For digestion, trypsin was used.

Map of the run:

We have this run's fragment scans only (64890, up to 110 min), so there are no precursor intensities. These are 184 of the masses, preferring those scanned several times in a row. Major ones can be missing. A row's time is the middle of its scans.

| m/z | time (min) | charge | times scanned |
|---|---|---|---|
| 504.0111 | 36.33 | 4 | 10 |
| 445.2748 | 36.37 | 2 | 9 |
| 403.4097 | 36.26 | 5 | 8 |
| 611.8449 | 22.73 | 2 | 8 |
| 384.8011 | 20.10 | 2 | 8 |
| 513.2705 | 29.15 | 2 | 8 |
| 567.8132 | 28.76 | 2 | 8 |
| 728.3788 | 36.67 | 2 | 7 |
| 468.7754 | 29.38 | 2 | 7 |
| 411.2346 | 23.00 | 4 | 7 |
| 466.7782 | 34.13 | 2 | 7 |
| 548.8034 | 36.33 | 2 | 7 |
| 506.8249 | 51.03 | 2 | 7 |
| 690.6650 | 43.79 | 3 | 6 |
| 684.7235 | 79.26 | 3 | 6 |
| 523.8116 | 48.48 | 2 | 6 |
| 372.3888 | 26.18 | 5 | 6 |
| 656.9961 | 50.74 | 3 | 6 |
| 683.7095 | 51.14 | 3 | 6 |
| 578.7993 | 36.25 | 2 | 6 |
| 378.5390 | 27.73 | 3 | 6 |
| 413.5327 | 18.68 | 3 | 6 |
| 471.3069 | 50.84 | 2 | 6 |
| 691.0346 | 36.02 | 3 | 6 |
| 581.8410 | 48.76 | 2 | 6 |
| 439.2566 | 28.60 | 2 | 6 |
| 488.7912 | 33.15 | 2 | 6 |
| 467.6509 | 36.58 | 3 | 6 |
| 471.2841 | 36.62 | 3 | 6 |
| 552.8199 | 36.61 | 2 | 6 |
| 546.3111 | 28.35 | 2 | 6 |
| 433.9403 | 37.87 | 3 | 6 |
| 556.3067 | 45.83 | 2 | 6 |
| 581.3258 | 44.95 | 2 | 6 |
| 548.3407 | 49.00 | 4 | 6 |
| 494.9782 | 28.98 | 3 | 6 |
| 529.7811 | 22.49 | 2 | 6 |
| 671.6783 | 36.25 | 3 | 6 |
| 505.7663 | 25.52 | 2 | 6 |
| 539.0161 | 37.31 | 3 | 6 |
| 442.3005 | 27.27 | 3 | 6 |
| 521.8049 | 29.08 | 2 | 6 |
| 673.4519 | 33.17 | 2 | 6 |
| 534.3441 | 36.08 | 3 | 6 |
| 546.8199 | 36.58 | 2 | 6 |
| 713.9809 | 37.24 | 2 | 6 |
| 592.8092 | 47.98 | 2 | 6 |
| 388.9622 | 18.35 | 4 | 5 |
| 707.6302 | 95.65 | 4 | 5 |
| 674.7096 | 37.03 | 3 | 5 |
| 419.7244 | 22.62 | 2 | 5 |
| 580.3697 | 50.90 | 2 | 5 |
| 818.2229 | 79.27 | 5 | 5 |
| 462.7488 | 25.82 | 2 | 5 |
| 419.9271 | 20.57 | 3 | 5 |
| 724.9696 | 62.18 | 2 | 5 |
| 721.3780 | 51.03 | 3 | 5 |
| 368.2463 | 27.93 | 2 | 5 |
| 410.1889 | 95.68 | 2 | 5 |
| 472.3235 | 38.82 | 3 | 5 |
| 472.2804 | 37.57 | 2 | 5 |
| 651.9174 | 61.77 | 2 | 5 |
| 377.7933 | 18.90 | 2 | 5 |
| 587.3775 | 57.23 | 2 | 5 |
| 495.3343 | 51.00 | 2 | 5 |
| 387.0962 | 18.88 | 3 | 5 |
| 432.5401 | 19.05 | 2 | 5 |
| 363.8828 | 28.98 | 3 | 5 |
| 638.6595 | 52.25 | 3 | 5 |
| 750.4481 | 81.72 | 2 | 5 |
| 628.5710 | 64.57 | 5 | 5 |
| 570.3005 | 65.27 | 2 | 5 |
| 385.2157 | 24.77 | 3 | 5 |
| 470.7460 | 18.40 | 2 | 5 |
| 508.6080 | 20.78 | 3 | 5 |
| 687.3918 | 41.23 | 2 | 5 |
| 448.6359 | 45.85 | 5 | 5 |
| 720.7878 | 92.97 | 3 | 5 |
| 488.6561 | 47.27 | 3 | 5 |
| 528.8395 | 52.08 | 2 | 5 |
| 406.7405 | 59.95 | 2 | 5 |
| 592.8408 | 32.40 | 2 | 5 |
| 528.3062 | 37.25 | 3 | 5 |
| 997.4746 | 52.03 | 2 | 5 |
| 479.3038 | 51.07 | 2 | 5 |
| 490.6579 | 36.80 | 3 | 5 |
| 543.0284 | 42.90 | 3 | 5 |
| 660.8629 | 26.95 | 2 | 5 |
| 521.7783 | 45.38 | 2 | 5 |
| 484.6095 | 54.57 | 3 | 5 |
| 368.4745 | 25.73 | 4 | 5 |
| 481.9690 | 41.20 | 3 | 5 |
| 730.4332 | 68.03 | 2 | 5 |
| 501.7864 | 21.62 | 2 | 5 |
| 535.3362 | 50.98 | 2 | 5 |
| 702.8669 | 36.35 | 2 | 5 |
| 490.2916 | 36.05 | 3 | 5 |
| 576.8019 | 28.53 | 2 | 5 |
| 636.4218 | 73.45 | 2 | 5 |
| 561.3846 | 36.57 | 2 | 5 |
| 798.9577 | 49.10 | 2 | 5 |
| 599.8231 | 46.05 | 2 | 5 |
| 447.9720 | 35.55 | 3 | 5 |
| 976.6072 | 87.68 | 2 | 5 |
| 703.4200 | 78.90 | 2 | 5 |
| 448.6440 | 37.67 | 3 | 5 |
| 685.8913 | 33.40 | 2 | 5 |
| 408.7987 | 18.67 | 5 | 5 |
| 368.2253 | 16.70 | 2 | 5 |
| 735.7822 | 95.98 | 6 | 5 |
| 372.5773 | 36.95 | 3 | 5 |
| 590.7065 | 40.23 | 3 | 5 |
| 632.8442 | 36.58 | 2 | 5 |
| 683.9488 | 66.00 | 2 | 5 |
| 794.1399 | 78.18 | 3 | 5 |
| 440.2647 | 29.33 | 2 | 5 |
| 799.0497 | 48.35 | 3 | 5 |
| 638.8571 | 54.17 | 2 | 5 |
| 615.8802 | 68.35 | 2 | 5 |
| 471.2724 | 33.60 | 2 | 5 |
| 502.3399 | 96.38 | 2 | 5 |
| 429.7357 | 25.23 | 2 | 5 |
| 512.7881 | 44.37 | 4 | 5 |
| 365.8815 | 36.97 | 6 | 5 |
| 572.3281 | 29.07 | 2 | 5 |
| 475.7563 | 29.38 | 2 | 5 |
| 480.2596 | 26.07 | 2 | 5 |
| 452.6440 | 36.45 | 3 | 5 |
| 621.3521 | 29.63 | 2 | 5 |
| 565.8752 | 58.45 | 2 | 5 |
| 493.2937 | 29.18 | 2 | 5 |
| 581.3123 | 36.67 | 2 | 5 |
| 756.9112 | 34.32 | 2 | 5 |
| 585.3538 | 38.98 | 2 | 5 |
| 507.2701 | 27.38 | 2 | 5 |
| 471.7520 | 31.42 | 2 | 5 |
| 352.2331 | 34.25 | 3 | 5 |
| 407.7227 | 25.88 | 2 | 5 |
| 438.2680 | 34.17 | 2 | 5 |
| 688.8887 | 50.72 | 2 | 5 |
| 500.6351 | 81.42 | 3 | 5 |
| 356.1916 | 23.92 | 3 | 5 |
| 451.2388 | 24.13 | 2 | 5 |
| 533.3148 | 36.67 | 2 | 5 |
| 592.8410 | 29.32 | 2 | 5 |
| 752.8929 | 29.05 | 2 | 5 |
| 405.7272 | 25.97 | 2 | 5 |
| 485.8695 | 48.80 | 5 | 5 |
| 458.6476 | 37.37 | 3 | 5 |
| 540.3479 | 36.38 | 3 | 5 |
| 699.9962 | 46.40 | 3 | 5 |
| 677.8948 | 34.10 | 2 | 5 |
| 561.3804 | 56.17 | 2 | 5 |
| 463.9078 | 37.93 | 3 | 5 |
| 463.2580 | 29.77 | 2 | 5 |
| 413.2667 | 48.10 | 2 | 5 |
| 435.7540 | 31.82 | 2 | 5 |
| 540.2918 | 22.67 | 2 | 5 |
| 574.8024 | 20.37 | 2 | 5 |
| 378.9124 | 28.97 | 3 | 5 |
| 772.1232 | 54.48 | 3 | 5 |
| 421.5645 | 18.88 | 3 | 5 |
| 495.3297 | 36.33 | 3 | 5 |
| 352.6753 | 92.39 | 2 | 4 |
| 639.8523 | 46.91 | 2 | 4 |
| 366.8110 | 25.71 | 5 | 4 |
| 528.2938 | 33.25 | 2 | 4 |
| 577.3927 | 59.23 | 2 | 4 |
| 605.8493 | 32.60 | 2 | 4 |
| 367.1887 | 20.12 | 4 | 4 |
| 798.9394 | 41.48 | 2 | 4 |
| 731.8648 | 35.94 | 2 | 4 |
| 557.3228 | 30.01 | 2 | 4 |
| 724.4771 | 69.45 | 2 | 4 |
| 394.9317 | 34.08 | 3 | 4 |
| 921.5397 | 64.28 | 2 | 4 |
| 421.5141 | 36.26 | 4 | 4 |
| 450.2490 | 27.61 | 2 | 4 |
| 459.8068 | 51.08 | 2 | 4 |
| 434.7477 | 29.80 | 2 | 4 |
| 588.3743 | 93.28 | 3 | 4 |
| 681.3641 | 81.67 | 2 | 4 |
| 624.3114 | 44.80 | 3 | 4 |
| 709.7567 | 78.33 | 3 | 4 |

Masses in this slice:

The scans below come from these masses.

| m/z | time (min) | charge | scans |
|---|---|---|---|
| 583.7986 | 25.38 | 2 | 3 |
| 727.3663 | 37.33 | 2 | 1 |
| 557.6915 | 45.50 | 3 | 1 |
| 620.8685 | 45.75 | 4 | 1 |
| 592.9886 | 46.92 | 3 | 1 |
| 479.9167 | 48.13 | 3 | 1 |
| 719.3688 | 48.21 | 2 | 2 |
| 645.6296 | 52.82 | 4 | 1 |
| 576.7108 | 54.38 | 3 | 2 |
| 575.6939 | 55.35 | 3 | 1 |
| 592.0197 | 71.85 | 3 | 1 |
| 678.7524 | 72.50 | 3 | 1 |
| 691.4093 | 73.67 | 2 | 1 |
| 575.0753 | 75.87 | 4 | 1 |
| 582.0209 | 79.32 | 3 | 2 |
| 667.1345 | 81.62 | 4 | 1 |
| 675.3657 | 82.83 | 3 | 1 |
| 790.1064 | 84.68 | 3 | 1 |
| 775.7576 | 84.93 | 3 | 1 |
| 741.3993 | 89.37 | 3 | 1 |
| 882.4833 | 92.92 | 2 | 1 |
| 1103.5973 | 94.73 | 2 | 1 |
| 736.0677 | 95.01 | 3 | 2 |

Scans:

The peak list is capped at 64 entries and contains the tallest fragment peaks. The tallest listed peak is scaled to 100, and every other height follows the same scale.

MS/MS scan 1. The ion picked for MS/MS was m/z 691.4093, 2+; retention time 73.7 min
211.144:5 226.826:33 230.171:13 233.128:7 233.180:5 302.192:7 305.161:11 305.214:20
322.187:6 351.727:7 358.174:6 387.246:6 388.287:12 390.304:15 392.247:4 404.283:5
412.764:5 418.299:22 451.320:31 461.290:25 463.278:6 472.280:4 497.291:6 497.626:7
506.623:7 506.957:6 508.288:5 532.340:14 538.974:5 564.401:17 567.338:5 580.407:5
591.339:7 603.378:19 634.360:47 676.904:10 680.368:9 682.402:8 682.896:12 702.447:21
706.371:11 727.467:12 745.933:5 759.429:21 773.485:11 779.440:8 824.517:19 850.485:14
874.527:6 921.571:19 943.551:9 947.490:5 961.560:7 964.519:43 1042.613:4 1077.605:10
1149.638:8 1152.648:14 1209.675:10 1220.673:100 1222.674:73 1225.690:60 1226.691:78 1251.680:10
Possible peptides: {"(+304.21)-INAVATSVFR": "99%"}
Labelled peaks:
| m/z | ion |
|---|---|
| 305.16 | y2-NH3 |
| 305.21 | cleaved tag |
| 322.19 | y2 |
| 390.30 | a1 |
| 418.30 | b1 |
| 508.29 | y4 |
| 532.34 | b2 |
| 603.38 | b3 |
| 680.37 | y6 |
| 682.40 | precursor-H2O(2+) |
| 682.90 | precursor-NH3(2+) |
| 702.45 | b4 |
| 773.49 | b5 |
| 779.44 | y7 |
| 850.49 | y8 |
| 874.53 | b6 |
| 943.55 | b7-H2O |
| 947.49 | y9-NH3 |
| 961.56 | b7 |
| 964.52 | y9 |
| 1042.61 | b8-H2O |

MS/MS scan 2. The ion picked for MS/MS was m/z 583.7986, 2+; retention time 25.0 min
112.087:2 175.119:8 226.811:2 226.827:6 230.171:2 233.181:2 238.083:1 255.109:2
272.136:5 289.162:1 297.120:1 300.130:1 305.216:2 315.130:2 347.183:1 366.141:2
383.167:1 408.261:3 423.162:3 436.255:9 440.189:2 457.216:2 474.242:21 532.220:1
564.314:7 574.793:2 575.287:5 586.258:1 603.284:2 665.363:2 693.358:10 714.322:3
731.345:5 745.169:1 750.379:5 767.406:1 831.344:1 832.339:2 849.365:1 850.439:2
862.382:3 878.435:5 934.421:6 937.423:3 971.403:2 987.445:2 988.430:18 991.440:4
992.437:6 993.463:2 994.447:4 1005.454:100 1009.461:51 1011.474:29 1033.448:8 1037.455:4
Possible peptides: {"(+304.21)-MQEGQNR": "99%"}
Labelled peaks:
| m/z | ion |
|---|---|
| 112.09 | Imm-R-NH3 |
| 175.12 | y1 |
| 272.14 | y2-NH3 |
| 289.16 | y2 |
| 297.12 | int. QEG-H2O |
| 300.13 | int. GQN |
| 305.22 | cleaved tag |
| 315.13 | int. QEG |
| 408.26 | a1 |
| 436.26 | b1 |
| 457.22 | y4-NH3 |
| 474.24 | y4 |
| 564.31 | b2 |
| 574.79 | precursor-H2O(2+) |
| 575.29 | precursor-NH3(2+) |
| 586.26 | y5-NH3 |
| 603.28 | y5 |
| 665.36 | a3 |
| 693.36 | b3 |
| 714.32 | y6-NH3 |
| 731.35 | y6 |
| 750.38 | b4 |
| 850.44 | a5 |
| 878.44 | b5 |

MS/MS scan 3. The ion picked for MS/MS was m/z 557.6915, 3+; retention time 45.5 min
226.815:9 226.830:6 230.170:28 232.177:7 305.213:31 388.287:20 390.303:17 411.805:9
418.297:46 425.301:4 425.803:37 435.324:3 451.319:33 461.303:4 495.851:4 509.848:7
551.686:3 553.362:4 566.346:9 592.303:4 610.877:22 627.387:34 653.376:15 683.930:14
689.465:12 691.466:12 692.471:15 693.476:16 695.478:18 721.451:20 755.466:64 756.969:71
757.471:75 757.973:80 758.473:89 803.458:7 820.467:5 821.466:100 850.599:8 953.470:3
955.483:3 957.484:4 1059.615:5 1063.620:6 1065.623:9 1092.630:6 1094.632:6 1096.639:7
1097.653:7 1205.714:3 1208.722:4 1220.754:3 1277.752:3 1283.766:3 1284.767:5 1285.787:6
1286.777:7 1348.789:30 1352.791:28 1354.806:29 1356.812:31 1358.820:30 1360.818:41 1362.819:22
Possible peptides: {"(+304.21)-IK(+304.21)PASDK(+304.21)": "98%"}
Labelled peaks:
| m/z | ion |
|---|---|
| 305.21 | cleaved tag |
| 390.30 | a1 |
| 418.30 | b1 |
| 425.80 | b2(2+) |
| 451.32 | y1 |
| 509.85 | b4(2+) |
| 551.69 | precursor-H2O(3+) |
| 553.36 | b5(2+) |
| 566.35 | y2 |
| 610.88 | b6(2+) |
| 627.39 | y6(2+) |
| 653.38 | y3 |
| 803.46 | y5-H2O |
| 821.47 | y5 |
| 850.60 | b2 |
| 1220.75 | b6 |

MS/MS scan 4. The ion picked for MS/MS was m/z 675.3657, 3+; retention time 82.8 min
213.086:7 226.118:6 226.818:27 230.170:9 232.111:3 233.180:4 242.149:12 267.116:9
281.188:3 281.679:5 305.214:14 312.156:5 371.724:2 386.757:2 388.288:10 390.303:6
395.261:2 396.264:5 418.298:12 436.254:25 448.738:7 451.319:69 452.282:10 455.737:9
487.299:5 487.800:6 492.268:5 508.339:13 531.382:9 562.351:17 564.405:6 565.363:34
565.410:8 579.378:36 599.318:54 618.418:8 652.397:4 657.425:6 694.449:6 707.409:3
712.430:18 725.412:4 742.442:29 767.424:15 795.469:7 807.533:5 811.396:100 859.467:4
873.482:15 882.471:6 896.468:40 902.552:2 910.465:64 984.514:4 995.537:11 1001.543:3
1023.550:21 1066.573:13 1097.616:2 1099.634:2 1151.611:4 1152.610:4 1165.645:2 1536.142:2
Possible peptides: {"(+304.21)-MYPDVLQMYQK(+304.21)": "99%"}
Labelled peaks:
| m/z | ion |
|---|---|
| 213.09 | int. PD |
| 242.15 | int. LQ |
| 281.68 | y2-NH3(2+) |
| 305.21 | cleaved tag |
| 312.16 | int. PDV |
| 371.72 | y3(2+) |
| 436.25 | b1 |
| 451.32 | y1 |
| 562.35 | y2-NH3 |
| 579.38 | y2 |
| 599.32 | b2 |
| 725.41 | y3-NH3 |
| 742.44 | y3 |
| 811.40 | b4 |
| 873.48 | y4 |
| 882.47 | a5 |
| 910.47 | b5 |
| 984.51 | y5-NH3 |
| 1001.54 | y5 |
| 1023.55 | b6 |
| 1151.61 | b7 |
| 1152.61 | b7 iso1 |

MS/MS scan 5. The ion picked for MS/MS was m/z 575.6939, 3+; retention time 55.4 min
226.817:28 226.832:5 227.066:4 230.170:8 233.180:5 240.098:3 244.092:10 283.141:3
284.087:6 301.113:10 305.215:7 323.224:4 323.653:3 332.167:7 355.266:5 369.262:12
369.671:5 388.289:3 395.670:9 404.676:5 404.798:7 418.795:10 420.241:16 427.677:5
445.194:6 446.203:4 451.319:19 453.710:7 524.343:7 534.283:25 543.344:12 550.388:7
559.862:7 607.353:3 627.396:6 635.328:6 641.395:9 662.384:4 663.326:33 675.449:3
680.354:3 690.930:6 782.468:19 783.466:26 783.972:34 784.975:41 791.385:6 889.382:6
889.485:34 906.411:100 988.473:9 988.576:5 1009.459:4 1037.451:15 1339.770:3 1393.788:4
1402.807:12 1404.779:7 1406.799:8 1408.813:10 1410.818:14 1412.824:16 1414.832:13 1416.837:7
Possible peptides: {"(+304.21)-K(+304.21)VPNAYVIGR": "90%"}
Labelled peaks:
| m/z | ion |
|---|---|
| 305.22 | cleaved tag |
| 369.26 | b1(2+) |
| 418.80 | b2(2+) |
| 524.34 | b4(2+) |
| 559.86 | b5(2+) |
| 607.35 | y5 |
| 641.40 | b6(2+) |
| 690.93 | b7(2+) |
| 889.49 | y8 |

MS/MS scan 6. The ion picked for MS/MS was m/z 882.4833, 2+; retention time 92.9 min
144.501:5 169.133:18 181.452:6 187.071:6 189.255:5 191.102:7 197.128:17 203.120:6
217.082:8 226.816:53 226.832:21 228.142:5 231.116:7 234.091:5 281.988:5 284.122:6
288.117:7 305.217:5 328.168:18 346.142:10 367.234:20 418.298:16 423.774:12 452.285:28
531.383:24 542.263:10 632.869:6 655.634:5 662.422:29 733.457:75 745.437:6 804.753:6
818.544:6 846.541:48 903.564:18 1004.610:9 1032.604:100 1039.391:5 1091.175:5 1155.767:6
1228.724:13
Possible peptides: {"(+304.21)-LLMAIGEPVMVDTA": "99%"}
Labelled peaks:
| m/z | ion |
|---|---|
| 169.13 | int. PV-CO |
| 187.07 | int. GE |
| 191.10 | y2 |
| 197.13 | int. PV |
| 203.12 | int. VM-CO |
| 217.08 | int. DT |
| 231.12 | int. VM |
| 284.12 | int. GEP |
| 288.12 | y3-H2O |
| 328.17 | int. PVM |
| 346.14 | int. MVD |
| 418.30 | b1 |
| 531.38 | b2 |
| 542.26 | int. PVMVD |
| 662.42 | b3 |
| 733.46 | b4 |
| 818.54 | a5 |
| 846.54 | b5 |
| 903.56 | b6 |
| 1004.61 | a7 |
| 1032.60 | b7 |
| 1228.72 | b9 |

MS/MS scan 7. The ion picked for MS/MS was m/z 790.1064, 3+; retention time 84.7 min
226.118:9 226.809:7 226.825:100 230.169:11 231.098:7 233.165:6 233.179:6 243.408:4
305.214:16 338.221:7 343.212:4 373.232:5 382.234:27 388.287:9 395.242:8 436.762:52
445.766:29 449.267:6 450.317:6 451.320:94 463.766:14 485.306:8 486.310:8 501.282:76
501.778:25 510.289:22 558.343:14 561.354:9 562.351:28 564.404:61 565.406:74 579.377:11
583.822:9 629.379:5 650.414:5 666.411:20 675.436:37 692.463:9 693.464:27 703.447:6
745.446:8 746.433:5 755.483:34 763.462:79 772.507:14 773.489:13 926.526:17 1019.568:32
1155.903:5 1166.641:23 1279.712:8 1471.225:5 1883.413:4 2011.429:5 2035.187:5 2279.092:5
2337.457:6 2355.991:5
Possible peptides: {"(+304.21)-GSLLNTEFLYYPSQK(+304.21)": "99%"}
Labelled peaks:
| m/z | ion |
|---|---|
| 305.21 | cleaved tag |
| 373.23 | y4-H2O(2+) |
| 382.23 | y4(2+) |
| 449.27 | b2 |
| 451.32 | y1 |
| 463.77 | y5(2+) |
| 562.35 | b3 |
| 579.38 | y2 |
| 666.41 | y3 |
| 675.44 | b4 |
| 745.45 | y4-H2O |
| 746.43 | y4-NH3 |
| 763.46 | y4 |
| 926.53 | y5 |
| 1019.57 | b7 |
| 1166.64 | b8 |
| 1279.71 | b9 |

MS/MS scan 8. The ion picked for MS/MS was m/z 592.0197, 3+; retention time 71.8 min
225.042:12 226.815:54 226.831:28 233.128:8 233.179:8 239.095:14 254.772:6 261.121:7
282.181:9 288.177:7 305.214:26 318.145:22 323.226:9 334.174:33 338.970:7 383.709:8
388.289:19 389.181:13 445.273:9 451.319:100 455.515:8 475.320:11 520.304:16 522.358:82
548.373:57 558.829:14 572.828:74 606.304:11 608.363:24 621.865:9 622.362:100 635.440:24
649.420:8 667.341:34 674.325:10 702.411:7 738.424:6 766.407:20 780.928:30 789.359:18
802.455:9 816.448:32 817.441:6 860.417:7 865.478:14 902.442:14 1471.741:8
Possible peptides: {"(+304.21)-TNM(+15.99)VVFLTPK(+304.21)": "99%"}
Labelled peaks:
| m/z | ion |
|---|---|
| 305.21 | cleaved tag |
| 451.32 | y1 |
| 520.30 | b2 |
| 548.37 | y2 |
| 649.42 | y3 |
| 667.34 | b3 |
| 702.41 | b4-CH4SO |
| 766.41 | b4 |
| 865.48 | b5 |

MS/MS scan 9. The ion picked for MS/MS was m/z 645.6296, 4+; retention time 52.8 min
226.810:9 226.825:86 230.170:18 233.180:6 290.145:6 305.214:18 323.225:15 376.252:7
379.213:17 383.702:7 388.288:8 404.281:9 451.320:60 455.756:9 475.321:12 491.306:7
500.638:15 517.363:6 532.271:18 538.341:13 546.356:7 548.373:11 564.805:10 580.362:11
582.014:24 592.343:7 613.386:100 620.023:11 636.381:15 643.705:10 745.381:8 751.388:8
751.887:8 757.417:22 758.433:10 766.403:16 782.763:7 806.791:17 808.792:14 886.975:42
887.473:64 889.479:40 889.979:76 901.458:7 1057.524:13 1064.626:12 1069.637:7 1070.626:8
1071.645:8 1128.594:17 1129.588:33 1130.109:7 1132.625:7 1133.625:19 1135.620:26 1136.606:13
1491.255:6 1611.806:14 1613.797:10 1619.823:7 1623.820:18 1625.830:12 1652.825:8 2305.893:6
Possible peptides: no reliable match

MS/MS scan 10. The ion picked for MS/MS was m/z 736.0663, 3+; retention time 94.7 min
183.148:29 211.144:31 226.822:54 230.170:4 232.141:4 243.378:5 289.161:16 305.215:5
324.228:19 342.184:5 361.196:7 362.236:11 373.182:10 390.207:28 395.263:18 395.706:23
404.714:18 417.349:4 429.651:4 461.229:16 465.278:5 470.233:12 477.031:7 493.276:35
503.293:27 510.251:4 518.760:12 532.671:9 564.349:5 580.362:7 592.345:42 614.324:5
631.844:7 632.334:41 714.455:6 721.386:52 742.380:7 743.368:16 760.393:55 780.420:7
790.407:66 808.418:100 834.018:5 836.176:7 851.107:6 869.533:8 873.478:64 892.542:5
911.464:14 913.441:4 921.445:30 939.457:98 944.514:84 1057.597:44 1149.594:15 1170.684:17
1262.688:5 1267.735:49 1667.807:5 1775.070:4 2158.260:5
Possible peptides: {"(+304.21)-GMVESMPLLALQELTGGR": "99%"}
Labelled peaks:
| m/z | ion |
|---|---|
| 183.15 | int. PL-CO |
| 211.14 | int. PL |
| 232.14 | y2 |
| 289.16 | y3 |
| 305.22 | cleaved tag |
| 324.23 | int. PLL |
| 342.18 | int. MPL |
| 362.24 | b1 |
| 373.18 | y4-NH3 |
| 390.21 | y4 |
| 395.26 | int. PLLA |
| 465.28 | a2 |
| 493.28 | b2 |
| 503.29 | y5 |
| 564.35 | a3 |
| 592.35 | b3 |
| 614.32 | y6-H2O |
| 632.33 | y6 |
| 721.39 | b4 |
| 742.38 | y7-H2O |
| 743.37 | y7-NH3 |
| 760.39 | y7 |
| 780.42 | a5 |
| 790.41 | b5-H2O |
| 808.42 | b5 |
| 873.48 | y8 |
| 911.46 | a6 |
| 921.45 | b6-H2O |
| 939.46 | b6 |
| 944.51 | y9 |
| 1057.60 | y10 |
| 1149.59 | b8 |
| 1170.68 | y11 |
| 1262.69 | b9 |
| 1267.74 | y12 |

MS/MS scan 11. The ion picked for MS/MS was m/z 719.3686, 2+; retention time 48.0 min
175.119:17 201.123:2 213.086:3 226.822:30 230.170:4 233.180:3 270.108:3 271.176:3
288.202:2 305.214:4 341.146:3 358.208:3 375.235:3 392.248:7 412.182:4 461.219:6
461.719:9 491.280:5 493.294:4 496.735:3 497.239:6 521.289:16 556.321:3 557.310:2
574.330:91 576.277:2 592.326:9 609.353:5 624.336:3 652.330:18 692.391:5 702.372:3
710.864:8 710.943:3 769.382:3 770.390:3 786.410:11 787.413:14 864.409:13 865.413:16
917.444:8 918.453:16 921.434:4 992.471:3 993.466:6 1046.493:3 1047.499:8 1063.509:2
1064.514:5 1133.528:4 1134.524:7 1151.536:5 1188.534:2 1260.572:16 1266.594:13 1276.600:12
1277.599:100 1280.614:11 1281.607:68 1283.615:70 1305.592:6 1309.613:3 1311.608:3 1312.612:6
Possible peptides: {"(+304.21)-SEMPDGAASLR": "99%"}
Labelled peaks:
| m/z | ion |
|---|---|
| 175.12 | y1 |
| 270.11 | int. PDG |
| 271.18 | y2-NH3 |
| 288.20 | y2 |
| 305.21 | cleaved tag |
| 341.15 | int. PDGA |
| 358.21 | y3-NH3 |
| 375.24 | y3 |
| 392.25 | b1 |
| 412.18 | int. PDGAA |
| 493.29 | a2 |
| 521.29 | b2 |
| 556.32 | y6-H2O |
| 557.31 | y6-NH3 |
| 574.33 | y6 |
| 624.34 | a3 |
| 652.33 | b3 |
| 769.38 | y8-NH3 |
| 786.41 | y8 |
| 864.41 | b5 |
| 917.44 | y9 |
| 921.43 | b6 |
| 992.47 | b7 |
| 1046.49 | y10 |
| 1063.51 | b8 |

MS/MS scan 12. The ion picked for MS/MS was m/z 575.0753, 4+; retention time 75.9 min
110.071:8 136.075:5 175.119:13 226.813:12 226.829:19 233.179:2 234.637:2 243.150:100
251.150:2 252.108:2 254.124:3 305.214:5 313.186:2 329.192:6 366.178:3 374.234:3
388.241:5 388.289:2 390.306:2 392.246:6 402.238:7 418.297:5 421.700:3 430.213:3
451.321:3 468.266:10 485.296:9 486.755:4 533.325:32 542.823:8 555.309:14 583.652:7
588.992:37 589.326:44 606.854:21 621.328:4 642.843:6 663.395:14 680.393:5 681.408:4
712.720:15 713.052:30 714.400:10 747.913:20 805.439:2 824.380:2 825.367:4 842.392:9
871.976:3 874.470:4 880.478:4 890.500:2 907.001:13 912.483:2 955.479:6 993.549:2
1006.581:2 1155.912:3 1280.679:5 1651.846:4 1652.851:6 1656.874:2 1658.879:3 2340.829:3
Possible peptides: {"(+304.21)-LDNRPLAQLLQMDGPRR": "99%"}
Labelled peaks:
| m/z | ion |
|---|---|
| 175.12 | y1 |
| 234.64 | y4-NH3(2+) |
| 243.15 | y4(2+) |
| 305.21 | cleaved tag |
| 313.19 | int. LAQ |
| 390.31 | a1 |
| 402.24 | b4(2+) |
| 418.30 | b1 |
| 421.70 | y7-NH3(2+) |
| 430.21 | y7(2+) |
| 468.27 | y4-NH3 |
| 485.30 | y4 |
| 486.76 | y8(2+) |
| 533.33 | b2 |
| 542.82 | b7(2+) |
| 588.99 | y15(3+) |
| 589.33 | y15(3+) iso1 |
| 606.85 | b8(2+) |
| 642.84 | y11(2+) |
| 663.40 | b9(2+) |
| 747.91 | y13(2+) |
| 842.39 | y7-NH3 |
| 874.47 | y15-NH3(2+) |
| 907.00 | b13(2+) |
| 955.48 | y8-NH3 |

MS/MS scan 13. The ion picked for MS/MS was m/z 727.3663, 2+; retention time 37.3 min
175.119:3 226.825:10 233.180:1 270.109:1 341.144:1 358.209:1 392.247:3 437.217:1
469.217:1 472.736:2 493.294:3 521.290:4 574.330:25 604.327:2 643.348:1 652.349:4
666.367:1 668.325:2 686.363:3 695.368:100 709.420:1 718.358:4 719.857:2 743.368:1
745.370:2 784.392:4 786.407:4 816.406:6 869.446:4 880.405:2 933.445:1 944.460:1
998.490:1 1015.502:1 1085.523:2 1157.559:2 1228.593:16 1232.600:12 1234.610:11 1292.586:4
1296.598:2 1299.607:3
Compared with scan 11, the neutral mass is about 16.00 Da heavier. Shared peaks include scan 11's b1, b2, y1, y6 and y8. Moved by the same mass: scan 11's b3 to 668.33, b5 to 880.41, y9 to 933.45.
Possible peptides: {"(+304.21)-SEM(+15.99)PDGAASLR": "99%"}
Labelled peaks:
| m/z | ion |
|---|---|
| 175.12 | y1 |
| 270.11 | int. PDG |
| 341.14 | int. PDGA |
| 358.21 | y3-NH3 |
| 392.25 | b1 |
| 493.29 | a2 |
| 521.29 | b2 |
| 574.33 | y6 |
| 604.33 | b3-CH4SO |
| 668.33 | b3 |
| 695.37 | precursor-CH4SO(2+) |
| 718.36 | precursor-H2O(2+) |
| 786.41 | y8 |
| 816.41 | b5-CH4SO |
| 869.45 | y9-CH4SO |
| 880.41 | b5 |
| 933.45 | y9 |
| 944.46 | b7-CH4SO |
| 998.49 | y10-CH4SO |
| 1015.50 | b8-CH4SO |

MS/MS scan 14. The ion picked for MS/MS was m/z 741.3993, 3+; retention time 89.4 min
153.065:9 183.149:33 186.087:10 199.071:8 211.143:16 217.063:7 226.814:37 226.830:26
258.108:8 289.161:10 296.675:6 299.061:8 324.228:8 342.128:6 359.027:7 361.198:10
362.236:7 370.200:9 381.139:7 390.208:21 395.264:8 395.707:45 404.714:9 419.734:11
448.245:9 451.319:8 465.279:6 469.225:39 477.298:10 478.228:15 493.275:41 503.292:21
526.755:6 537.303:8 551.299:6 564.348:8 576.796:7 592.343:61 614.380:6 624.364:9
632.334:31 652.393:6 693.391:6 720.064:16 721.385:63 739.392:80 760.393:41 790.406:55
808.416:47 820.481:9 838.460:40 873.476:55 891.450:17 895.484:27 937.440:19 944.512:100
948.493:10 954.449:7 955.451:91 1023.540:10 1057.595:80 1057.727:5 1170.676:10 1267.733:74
Compared with scan 10, this peptide measures about 16.00 Da heavier. The peaks in common include that scan's y5, y6, y7, y8, y9, y10, y11 and y12. Shifted by that mass: that scan's b6 to 955.45.
Possible peptides: {"(+304.21)-GMVESM(+15.99)PLLALQELTGGR": "99%"}
Labelled peaks:
| m/z | ion |
|---|---|
| 183.15 | int. PL-CO |
| 211.14 | int. PL |
| 258.11 | int. QE |
| 289.16 | y3 |
| 324.23 | int. PLL |
| 362.24 | b1 |
| 390.21 | y4 |
| 395.26 | int. PLLA |
| 465.28 | a2 |
| 493.28 | b2 |
| 503.29 | y5 |
| 564.35 | a3 |
| 592.34 | b3 |
| 632.33 | y6 |
| 693.39 | a4 |
| 720.06 | precursor-CH4SO(3+) |
| 721.39 | b4 |
| 760.39 | y7 |
| 790.41 | b5-H2O |
| 808.42 | b5 |
| 873.48 | y8 |
| 891.45 | b6-CH4SO |
| 937.44 | b6-H2O |
| 944.51 | y9 |
| 955.45 | b6 |
| 1057.60 | y10 |
| 1170.68 | y11 |
| 1267.73 | y12 |

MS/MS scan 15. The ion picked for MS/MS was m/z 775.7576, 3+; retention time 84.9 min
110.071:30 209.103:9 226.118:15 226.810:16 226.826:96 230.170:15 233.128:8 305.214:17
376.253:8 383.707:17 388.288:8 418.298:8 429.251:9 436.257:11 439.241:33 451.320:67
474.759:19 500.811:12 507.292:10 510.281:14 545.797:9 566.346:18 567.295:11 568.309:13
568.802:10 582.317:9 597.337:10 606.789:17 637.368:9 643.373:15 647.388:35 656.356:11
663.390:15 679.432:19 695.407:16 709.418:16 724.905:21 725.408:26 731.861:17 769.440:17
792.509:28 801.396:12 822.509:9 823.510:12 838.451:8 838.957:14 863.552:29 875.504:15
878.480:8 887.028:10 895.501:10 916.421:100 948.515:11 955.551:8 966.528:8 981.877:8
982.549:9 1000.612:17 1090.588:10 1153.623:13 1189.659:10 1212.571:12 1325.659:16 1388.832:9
Possible peptides: {"(+304.21)-MMYADPQALHALLDK(+304.21)": "99%"}
Labelled peaks:
| m/z | ion |
|---|---|
| 110.07 | Imm-H |
| 305.21 | cleaved tag |
| 436.26 | b1 |
| 451.32 | y1 |
| 500.81 | y6(2+) |
| 566.35 | y2 |
| 567.30 | b2 |
| 679.43 | y3 |
| 731.86 | b10(2+) |
| 792.51 | y4 |
| 801.40 | b4 |
| 863.55 | y5 |
| 916.42 | b5 |
| 1000.61 | y6 |
| 1212.57 | b8 |
| 1325.66 | b9 |

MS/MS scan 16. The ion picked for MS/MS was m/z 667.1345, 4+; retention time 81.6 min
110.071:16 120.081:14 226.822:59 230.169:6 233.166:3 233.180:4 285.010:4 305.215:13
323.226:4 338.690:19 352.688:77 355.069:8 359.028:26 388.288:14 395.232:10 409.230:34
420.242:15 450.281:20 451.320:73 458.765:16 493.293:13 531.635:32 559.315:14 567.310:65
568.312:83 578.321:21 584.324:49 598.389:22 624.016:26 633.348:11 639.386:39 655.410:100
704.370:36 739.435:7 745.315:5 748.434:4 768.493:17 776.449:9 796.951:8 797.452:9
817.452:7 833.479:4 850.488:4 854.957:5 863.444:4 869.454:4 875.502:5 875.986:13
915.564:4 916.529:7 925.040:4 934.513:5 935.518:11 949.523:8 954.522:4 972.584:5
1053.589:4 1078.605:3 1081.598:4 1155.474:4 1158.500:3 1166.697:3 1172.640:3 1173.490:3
Possible peptides: {"(+304.21)-FDHLVK(+304.21)EDTGFIGFK(+304.21)": "99%"}
Labelled peaks:
| m/z | ion |
|---|---|
| 110.07 | Imm-H |
| 120.08 | Imm-F |
| 305.22 | cleaved tag |
| 352.69 | b3(2+) |
| 409.23 | b4(2+) |
| 450.28 | b6(3+) |
| 451.32 | y1 |
| 458.77 | b5(2+) |
| 493.29 | b7(3+) |
| 531.64 | b8(3+) |
| 567.31 | b2 |
| 584.32 | b10(3+) |
| 598.39 | y2 |
| 633.35 | b11(3+) |
| 655.41 | y3 |
| 704.37 | b3 |
| 739.44 | b7(2+) |
| 768.49 | y4 |
| 776.45 | int. VK(+304.21)ED |
| 796.95 | b8(2+) |
| 797.45 | b8(2+) iso1 |
| 817.45 | b4 |
| 875.50 | y10(2+) |
| 875.99 | b10(2+) |
| 915.56 | y5 |
| 916.53 | b5 |
| 925.04 | y11(2+) |
| 949.52 | b11(2+) |
| 972.58 | y6 |

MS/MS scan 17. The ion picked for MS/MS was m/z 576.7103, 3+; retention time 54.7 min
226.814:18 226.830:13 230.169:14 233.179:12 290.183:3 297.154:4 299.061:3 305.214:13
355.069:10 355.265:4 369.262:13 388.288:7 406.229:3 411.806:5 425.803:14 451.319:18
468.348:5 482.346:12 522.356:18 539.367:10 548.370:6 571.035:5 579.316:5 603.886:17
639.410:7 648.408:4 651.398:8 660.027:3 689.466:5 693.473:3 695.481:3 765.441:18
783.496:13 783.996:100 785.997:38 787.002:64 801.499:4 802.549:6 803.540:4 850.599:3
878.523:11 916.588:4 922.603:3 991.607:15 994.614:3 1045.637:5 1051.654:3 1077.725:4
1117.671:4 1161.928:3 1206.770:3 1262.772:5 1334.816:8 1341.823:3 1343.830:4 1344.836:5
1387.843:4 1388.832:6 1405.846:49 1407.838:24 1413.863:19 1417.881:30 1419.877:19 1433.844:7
Possible peptides: {"(+304.21)-K(+304.21)LLNEAK(+304.21)": "99%"}
Labelled peaks:
| m/z | ion |
|---|---|
| 305.21 | cleaved tag |
| 369.26 | b1(2+) |
| 425.80 | b2(2+) |
| 451.32 | y1 |
| 482.35 | b3(2+) |
| 522.36 | y2 |
| 539.37 | b4(2+) |
| 571.04 | precursor-NH3(3+) |
| 603.89 | b5(2+) |
| 639.41 | b6(2+) |
| 651.40 | y3 |
| 765.44 | y4 |
| 850.60 | b2 |
| 878.52 | y5 |
| 991.61 | y6 |
| 1077.73 | b4 |
| 1206.77 | b5 |

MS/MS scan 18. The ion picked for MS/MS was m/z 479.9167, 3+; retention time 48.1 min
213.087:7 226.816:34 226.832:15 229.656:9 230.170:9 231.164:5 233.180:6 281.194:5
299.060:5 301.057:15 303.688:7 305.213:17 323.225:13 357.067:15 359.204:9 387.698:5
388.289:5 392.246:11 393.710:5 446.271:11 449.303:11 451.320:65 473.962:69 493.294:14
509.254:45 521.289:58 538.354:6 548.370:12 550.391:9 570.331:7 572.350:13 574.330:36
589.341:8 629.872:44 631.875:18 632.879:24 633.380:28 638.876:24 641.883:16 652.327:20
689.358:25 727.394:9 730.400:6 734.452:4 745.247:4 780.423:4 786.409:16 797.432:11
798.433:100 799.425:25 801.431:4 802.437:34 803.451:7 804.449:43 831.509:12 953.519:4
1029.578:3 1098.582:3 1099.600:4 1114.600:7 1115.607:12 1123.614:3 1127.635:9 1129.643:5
Same neutral mass as scan 11, at another charge and at about the same time. The peaks in common include scan 11's b1, b2, b3, y6 and y8.
Possible peptides: {"(+304.21)-SEMPDGAASLR": "98%"}
Labelled peaks:
| m/z | ion |
|---|---|
| 305.21 | cleaved tag |
| 392.25 | b1 |
| 393.71 | y8(2+) |
| 446.27 | y4 |
| 493.29 | a2 |
| 521.29 | b2 |
| 574.33 | y6 |
| 652.33 | b3 |
| 689.36 | y7 |
| 786.41 | y8 |

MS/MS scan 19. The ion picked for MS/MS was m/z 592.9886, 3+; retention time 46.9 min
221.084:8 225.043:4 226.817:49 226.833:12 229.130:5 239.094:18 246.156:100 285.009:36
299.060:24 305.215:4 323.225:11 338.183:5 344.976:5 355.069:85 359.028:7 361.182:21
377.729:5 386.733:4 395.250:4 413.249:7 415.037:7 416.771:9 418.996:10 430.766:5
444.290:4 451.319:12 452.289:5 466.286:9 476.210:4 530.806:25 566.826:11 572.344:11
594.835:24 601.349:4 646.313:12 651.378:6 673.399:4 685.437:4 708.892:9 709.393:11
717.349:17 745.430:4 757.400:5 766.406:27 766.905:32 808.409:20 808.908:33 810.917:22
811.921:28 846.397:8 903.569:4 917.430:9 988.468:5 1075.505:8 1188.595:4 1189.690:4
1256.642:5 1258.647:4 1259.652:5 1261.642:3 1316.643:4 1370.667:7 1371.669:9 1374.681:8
Possible peptides: {"(+304.21)-RQLSAAEAGLDDAR": "99%"}
Labelled peaks:
| m/z | ion |
|---|---|
| 229.13 | y2-NH3 |
| 246.16 | y2 |
| 305.22 | cleaved tag |
| 361.18 | y3 |
| 386.73 | b4-NH3(2+) |
| 395.25 | b4(2+) |
| 430.77 | b5(2+) |
| 466.29 | b6(2+) |
| 476.21 | y4 |
| 530.81 | b7(2+) |
| 572.34 | b2-NH3 |
| 594.84 | b9(2+) |
| 646.31 | y6 |
| 651.38 | b10(2+) |
| 685.44 | b3-NH3 |
| 708.89 | b11(2+) |
| 709.39 | b11(2+) iso1 |
| 717.35 | y7 |
| 757.40 | b12-H2O(2+) |
| 766.41 | b12(2+) |
| 766.91 | b12(2+) iso1 |
| 846.40 | y8 |
| 917.43 | y9 |
| 988.47 | y10 |
| 1075.51 | y11 |
| 1188.60 | y12 |
| 1316.64 | y13 |

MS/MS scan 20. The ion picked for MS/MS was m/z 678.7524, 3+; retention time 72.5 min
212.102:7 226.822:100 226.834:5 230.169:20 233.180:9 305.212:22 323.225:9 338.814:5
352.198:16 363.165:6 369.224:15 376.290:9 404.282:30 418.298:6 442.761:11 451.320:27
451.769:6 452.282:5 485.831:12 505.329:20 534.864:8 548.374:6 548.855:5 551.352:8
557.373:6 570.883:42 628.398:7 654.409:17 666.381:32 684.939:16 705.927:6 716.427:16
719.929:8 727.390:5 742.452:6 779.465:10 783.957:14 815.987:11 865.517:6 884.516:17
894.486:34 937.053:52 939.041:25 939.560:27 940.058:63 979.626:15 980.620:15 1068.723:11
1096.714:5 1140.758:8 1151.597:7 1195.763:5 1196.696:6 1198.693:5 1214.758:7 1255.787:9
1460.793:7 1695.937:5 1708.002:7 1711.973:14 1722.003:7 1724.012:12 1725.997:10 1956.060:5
Possible peptides: {"(+304.21)-VFDLN(+0.98)GISK(+304.21)K(+304.21)": "99%"}
Labelled peaks:
| m/z | ion |
|---|---|
| 305.21 | cleaved tag |
| 376.29 | a1 |
| 404.28 | b1 |
| 451.32 | y1 |
| 485.83 | y3(2+) |
| 551.35 | b2 |
| 570.88 | y5(2+) |
| 628.40 | y6(2+) |
| 666.38 | b3 |
| 684.94 | y7(2+) |
| 742.45 | y8(2+) |
| 779.47 | b4 |
| 783.96 | b9-NH3(2+) |
| 815.99 | y9(2+) |
| 894.49 | b5 |
| 1140.76 | y5 |
| 1255.79 | y6 |

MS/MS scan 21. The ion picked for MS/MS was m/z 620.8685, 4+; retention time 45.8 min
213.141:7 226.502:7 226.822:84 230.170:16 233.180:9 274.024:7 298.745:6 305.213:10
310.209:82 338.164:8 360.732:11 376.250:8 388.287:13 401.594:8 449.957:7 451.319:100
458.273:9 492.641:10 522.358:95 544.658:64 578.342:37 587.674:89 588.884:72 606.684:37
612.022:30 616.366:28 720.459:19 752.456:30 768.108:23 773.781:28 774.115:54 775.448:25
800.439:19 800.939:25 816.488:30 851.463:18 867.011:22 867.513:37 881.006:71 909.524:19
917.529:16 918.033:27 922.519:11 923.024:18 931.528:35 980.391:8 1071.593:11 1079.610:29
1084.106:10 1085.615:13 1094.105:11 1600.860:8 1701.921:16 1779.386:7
Possible peptides: {"(+304.21)-AK(+304.21)RPWQGAQETPAK(+304.21)": "99%"}
Labelled peaks:
| m/z | ion |
|---|---|
| 305.21 | cleaved tag |
| 310.21 | y3(2+) |
| 360.73 | y4(2+) |
| 376.25 | b1 |
| 451.32 | y1 |
| 522.36 | y2 |
| 544.66 | b9(3+) |
| 587.67 | b10(3+) |
| 616.37 | precursor-H2O(4+) |
| 720.46 | y4 |
| 752.46 | b8(2+) |
| 816.49 | b9(2+) |
| 881.01 | b10(2+) |
| 922.52 | b11-H2O(2+) |
| 923.02 | b11-NH3(2+) |
| 931.53 | b11(2+) |

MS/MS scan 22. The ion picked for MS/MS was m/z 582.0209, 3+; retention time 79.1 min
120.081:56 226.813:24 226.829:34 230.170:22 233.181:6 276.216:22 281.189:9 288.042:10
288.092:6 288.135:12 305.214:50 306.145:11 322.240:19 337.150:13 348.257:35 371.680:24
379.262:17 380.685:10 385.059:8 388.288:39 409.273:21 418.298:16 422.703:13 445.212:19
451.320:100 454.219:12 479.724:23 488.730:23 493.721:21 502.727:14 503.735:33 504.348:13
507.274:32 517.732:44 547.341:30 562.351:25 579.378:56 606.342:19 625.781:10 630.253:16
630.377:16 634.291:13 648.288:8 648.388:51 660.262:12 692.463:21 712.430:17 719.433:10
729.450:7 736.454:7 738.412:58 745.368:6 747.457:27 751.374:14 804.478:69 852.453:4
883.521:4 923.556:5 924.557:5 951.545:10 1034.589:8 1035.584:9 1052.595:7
Possible peptides: {"(+304.21)-LETVGFTLQK(+304.21)": "99%"}
Labelled peaks:
| m/z | ion |
|---|---|
| 120.08 | Imm-F |
| 288.14 | int. GFT-H2O |
| 305.21 | cleaved tag |
| 306.15 | int. GFT |
| 418.30 | b1 |
| 451.32 | y1 |
| 547.34 | b2 |
| 562.35 | y2-NH3 |
| 579.38 | y2 |
| 630.38 | b3-H2O |
| 648.39 | b3 |
| 692.46 | y3 |
| 729.45 | b4-H2O |
| 747.46 | b4 |
| 804.48 | b5 |
| 923.56 | y5-NH3 |
| 924.56 | y5-NH3 iso1 |
| 951.55 | b6 |
| 1034.59 | b7-H2O |
| 1035.58 | b7-H2O iso1 |
| 1052.60 | b7 |

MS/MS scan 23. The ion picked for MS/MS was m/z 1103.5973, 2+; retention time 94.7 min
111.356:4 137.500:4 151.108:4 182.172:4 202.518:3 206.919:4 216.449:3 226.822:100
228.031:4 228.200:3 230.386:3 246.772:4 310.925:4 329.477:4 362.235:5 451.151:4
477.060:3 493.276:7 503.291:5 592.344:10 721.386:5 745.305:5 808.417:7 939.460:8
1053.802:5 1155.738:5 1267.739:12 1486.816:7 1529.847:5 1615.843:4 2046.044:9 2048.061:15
Same neutral mass as scan 10, in a different charge state and at about the same time. Recurring here: scan 10's b1, b2, b3, b4, b5, b6, y5 and y12.
Possible peptides: {"(+304.21)-GMVESMPLLALQELTGGR": "90%"}
Labelled peaks:
| m/z | ion |
|---|---|
| 362.24 | b1 |
| 493.28 | b2 |
| 503.29 | y5 |
| 592.34 | b3 |
| 721.39 | b4 |
| 808.42 | b5 |
| 939.46 | b6 |
| 1267.74 | y12 |

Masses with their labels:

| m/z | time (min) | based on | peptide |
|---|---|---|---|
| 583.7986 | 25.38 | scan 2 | (+304.21)-MQEGQNR |
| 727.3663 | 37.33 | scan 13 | (+304.21)-SEM(+15.99)PDGAASLR |
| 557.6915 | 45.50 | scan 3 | (+304.21)-IK(+304.21)PASDK(+304.21) |
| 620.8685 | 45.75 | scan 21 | (+304.21)-AK(+304.21)RPWQGAQETPAK(+304.21) |
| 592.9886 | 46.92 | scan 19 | (+304.21)-RQLSAAEAGLDDAR |
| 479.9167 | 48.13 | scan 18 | (+304.21)-SEMPDGAASLR |
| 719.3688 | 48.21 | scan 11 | (+304.21)-SEMPDGAASLR |
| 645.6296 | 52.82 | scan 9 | unknown |
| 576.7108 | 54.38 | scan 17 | (+304.21)-K(+304.21)LLNEAK(+304.21) |
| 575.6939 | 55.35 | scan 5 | (+304.21)-K(+304.21)VPNAYVIGR |
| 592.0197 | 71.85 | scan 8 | (+304.21)-TNM(+15.99)VVFLTPK(+304.21) |
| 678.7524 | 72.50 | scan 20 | (+304.21)-VFDLN(+0.98)GISK(+304.21)K(+304.21) |
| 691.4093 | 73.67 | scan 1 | (+304.21)-INAVATSVFR |
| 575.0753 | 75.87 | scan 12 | (+304.21)-LDNRPLAQLLQMDGPRR |
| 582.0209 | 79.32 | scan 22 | (+304.21)-LETVGFTLQK(+304.21) |
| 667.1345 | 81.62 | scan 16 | (+304.21)-FDHLVK(+304.21)EDTGFIGFK(+304.21) |
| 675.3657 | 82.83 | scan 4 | (+304.21)-MYPDVLQMYQK(+304.21) |
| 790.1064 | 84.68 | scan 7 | (+304.21)-GSLLNTEFLYYPSQK(+304.21) |
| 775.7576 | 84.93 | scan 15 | (+304.21)-MMYADPQALHALLDK(+304.21) |
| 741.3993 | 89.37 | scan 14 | (+304.21)-GMVESM(+15.99)PLLALQELTGGR |
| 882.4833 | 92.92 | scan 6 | (+304.21)-LLMAIGEPVMVDTA |
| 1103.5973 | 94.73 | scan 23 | (+304.21)-GMVESMPLLALQELTGGR |
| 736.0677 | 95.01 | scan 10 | (+304.21)-GMVESMPLLALQELTGGR |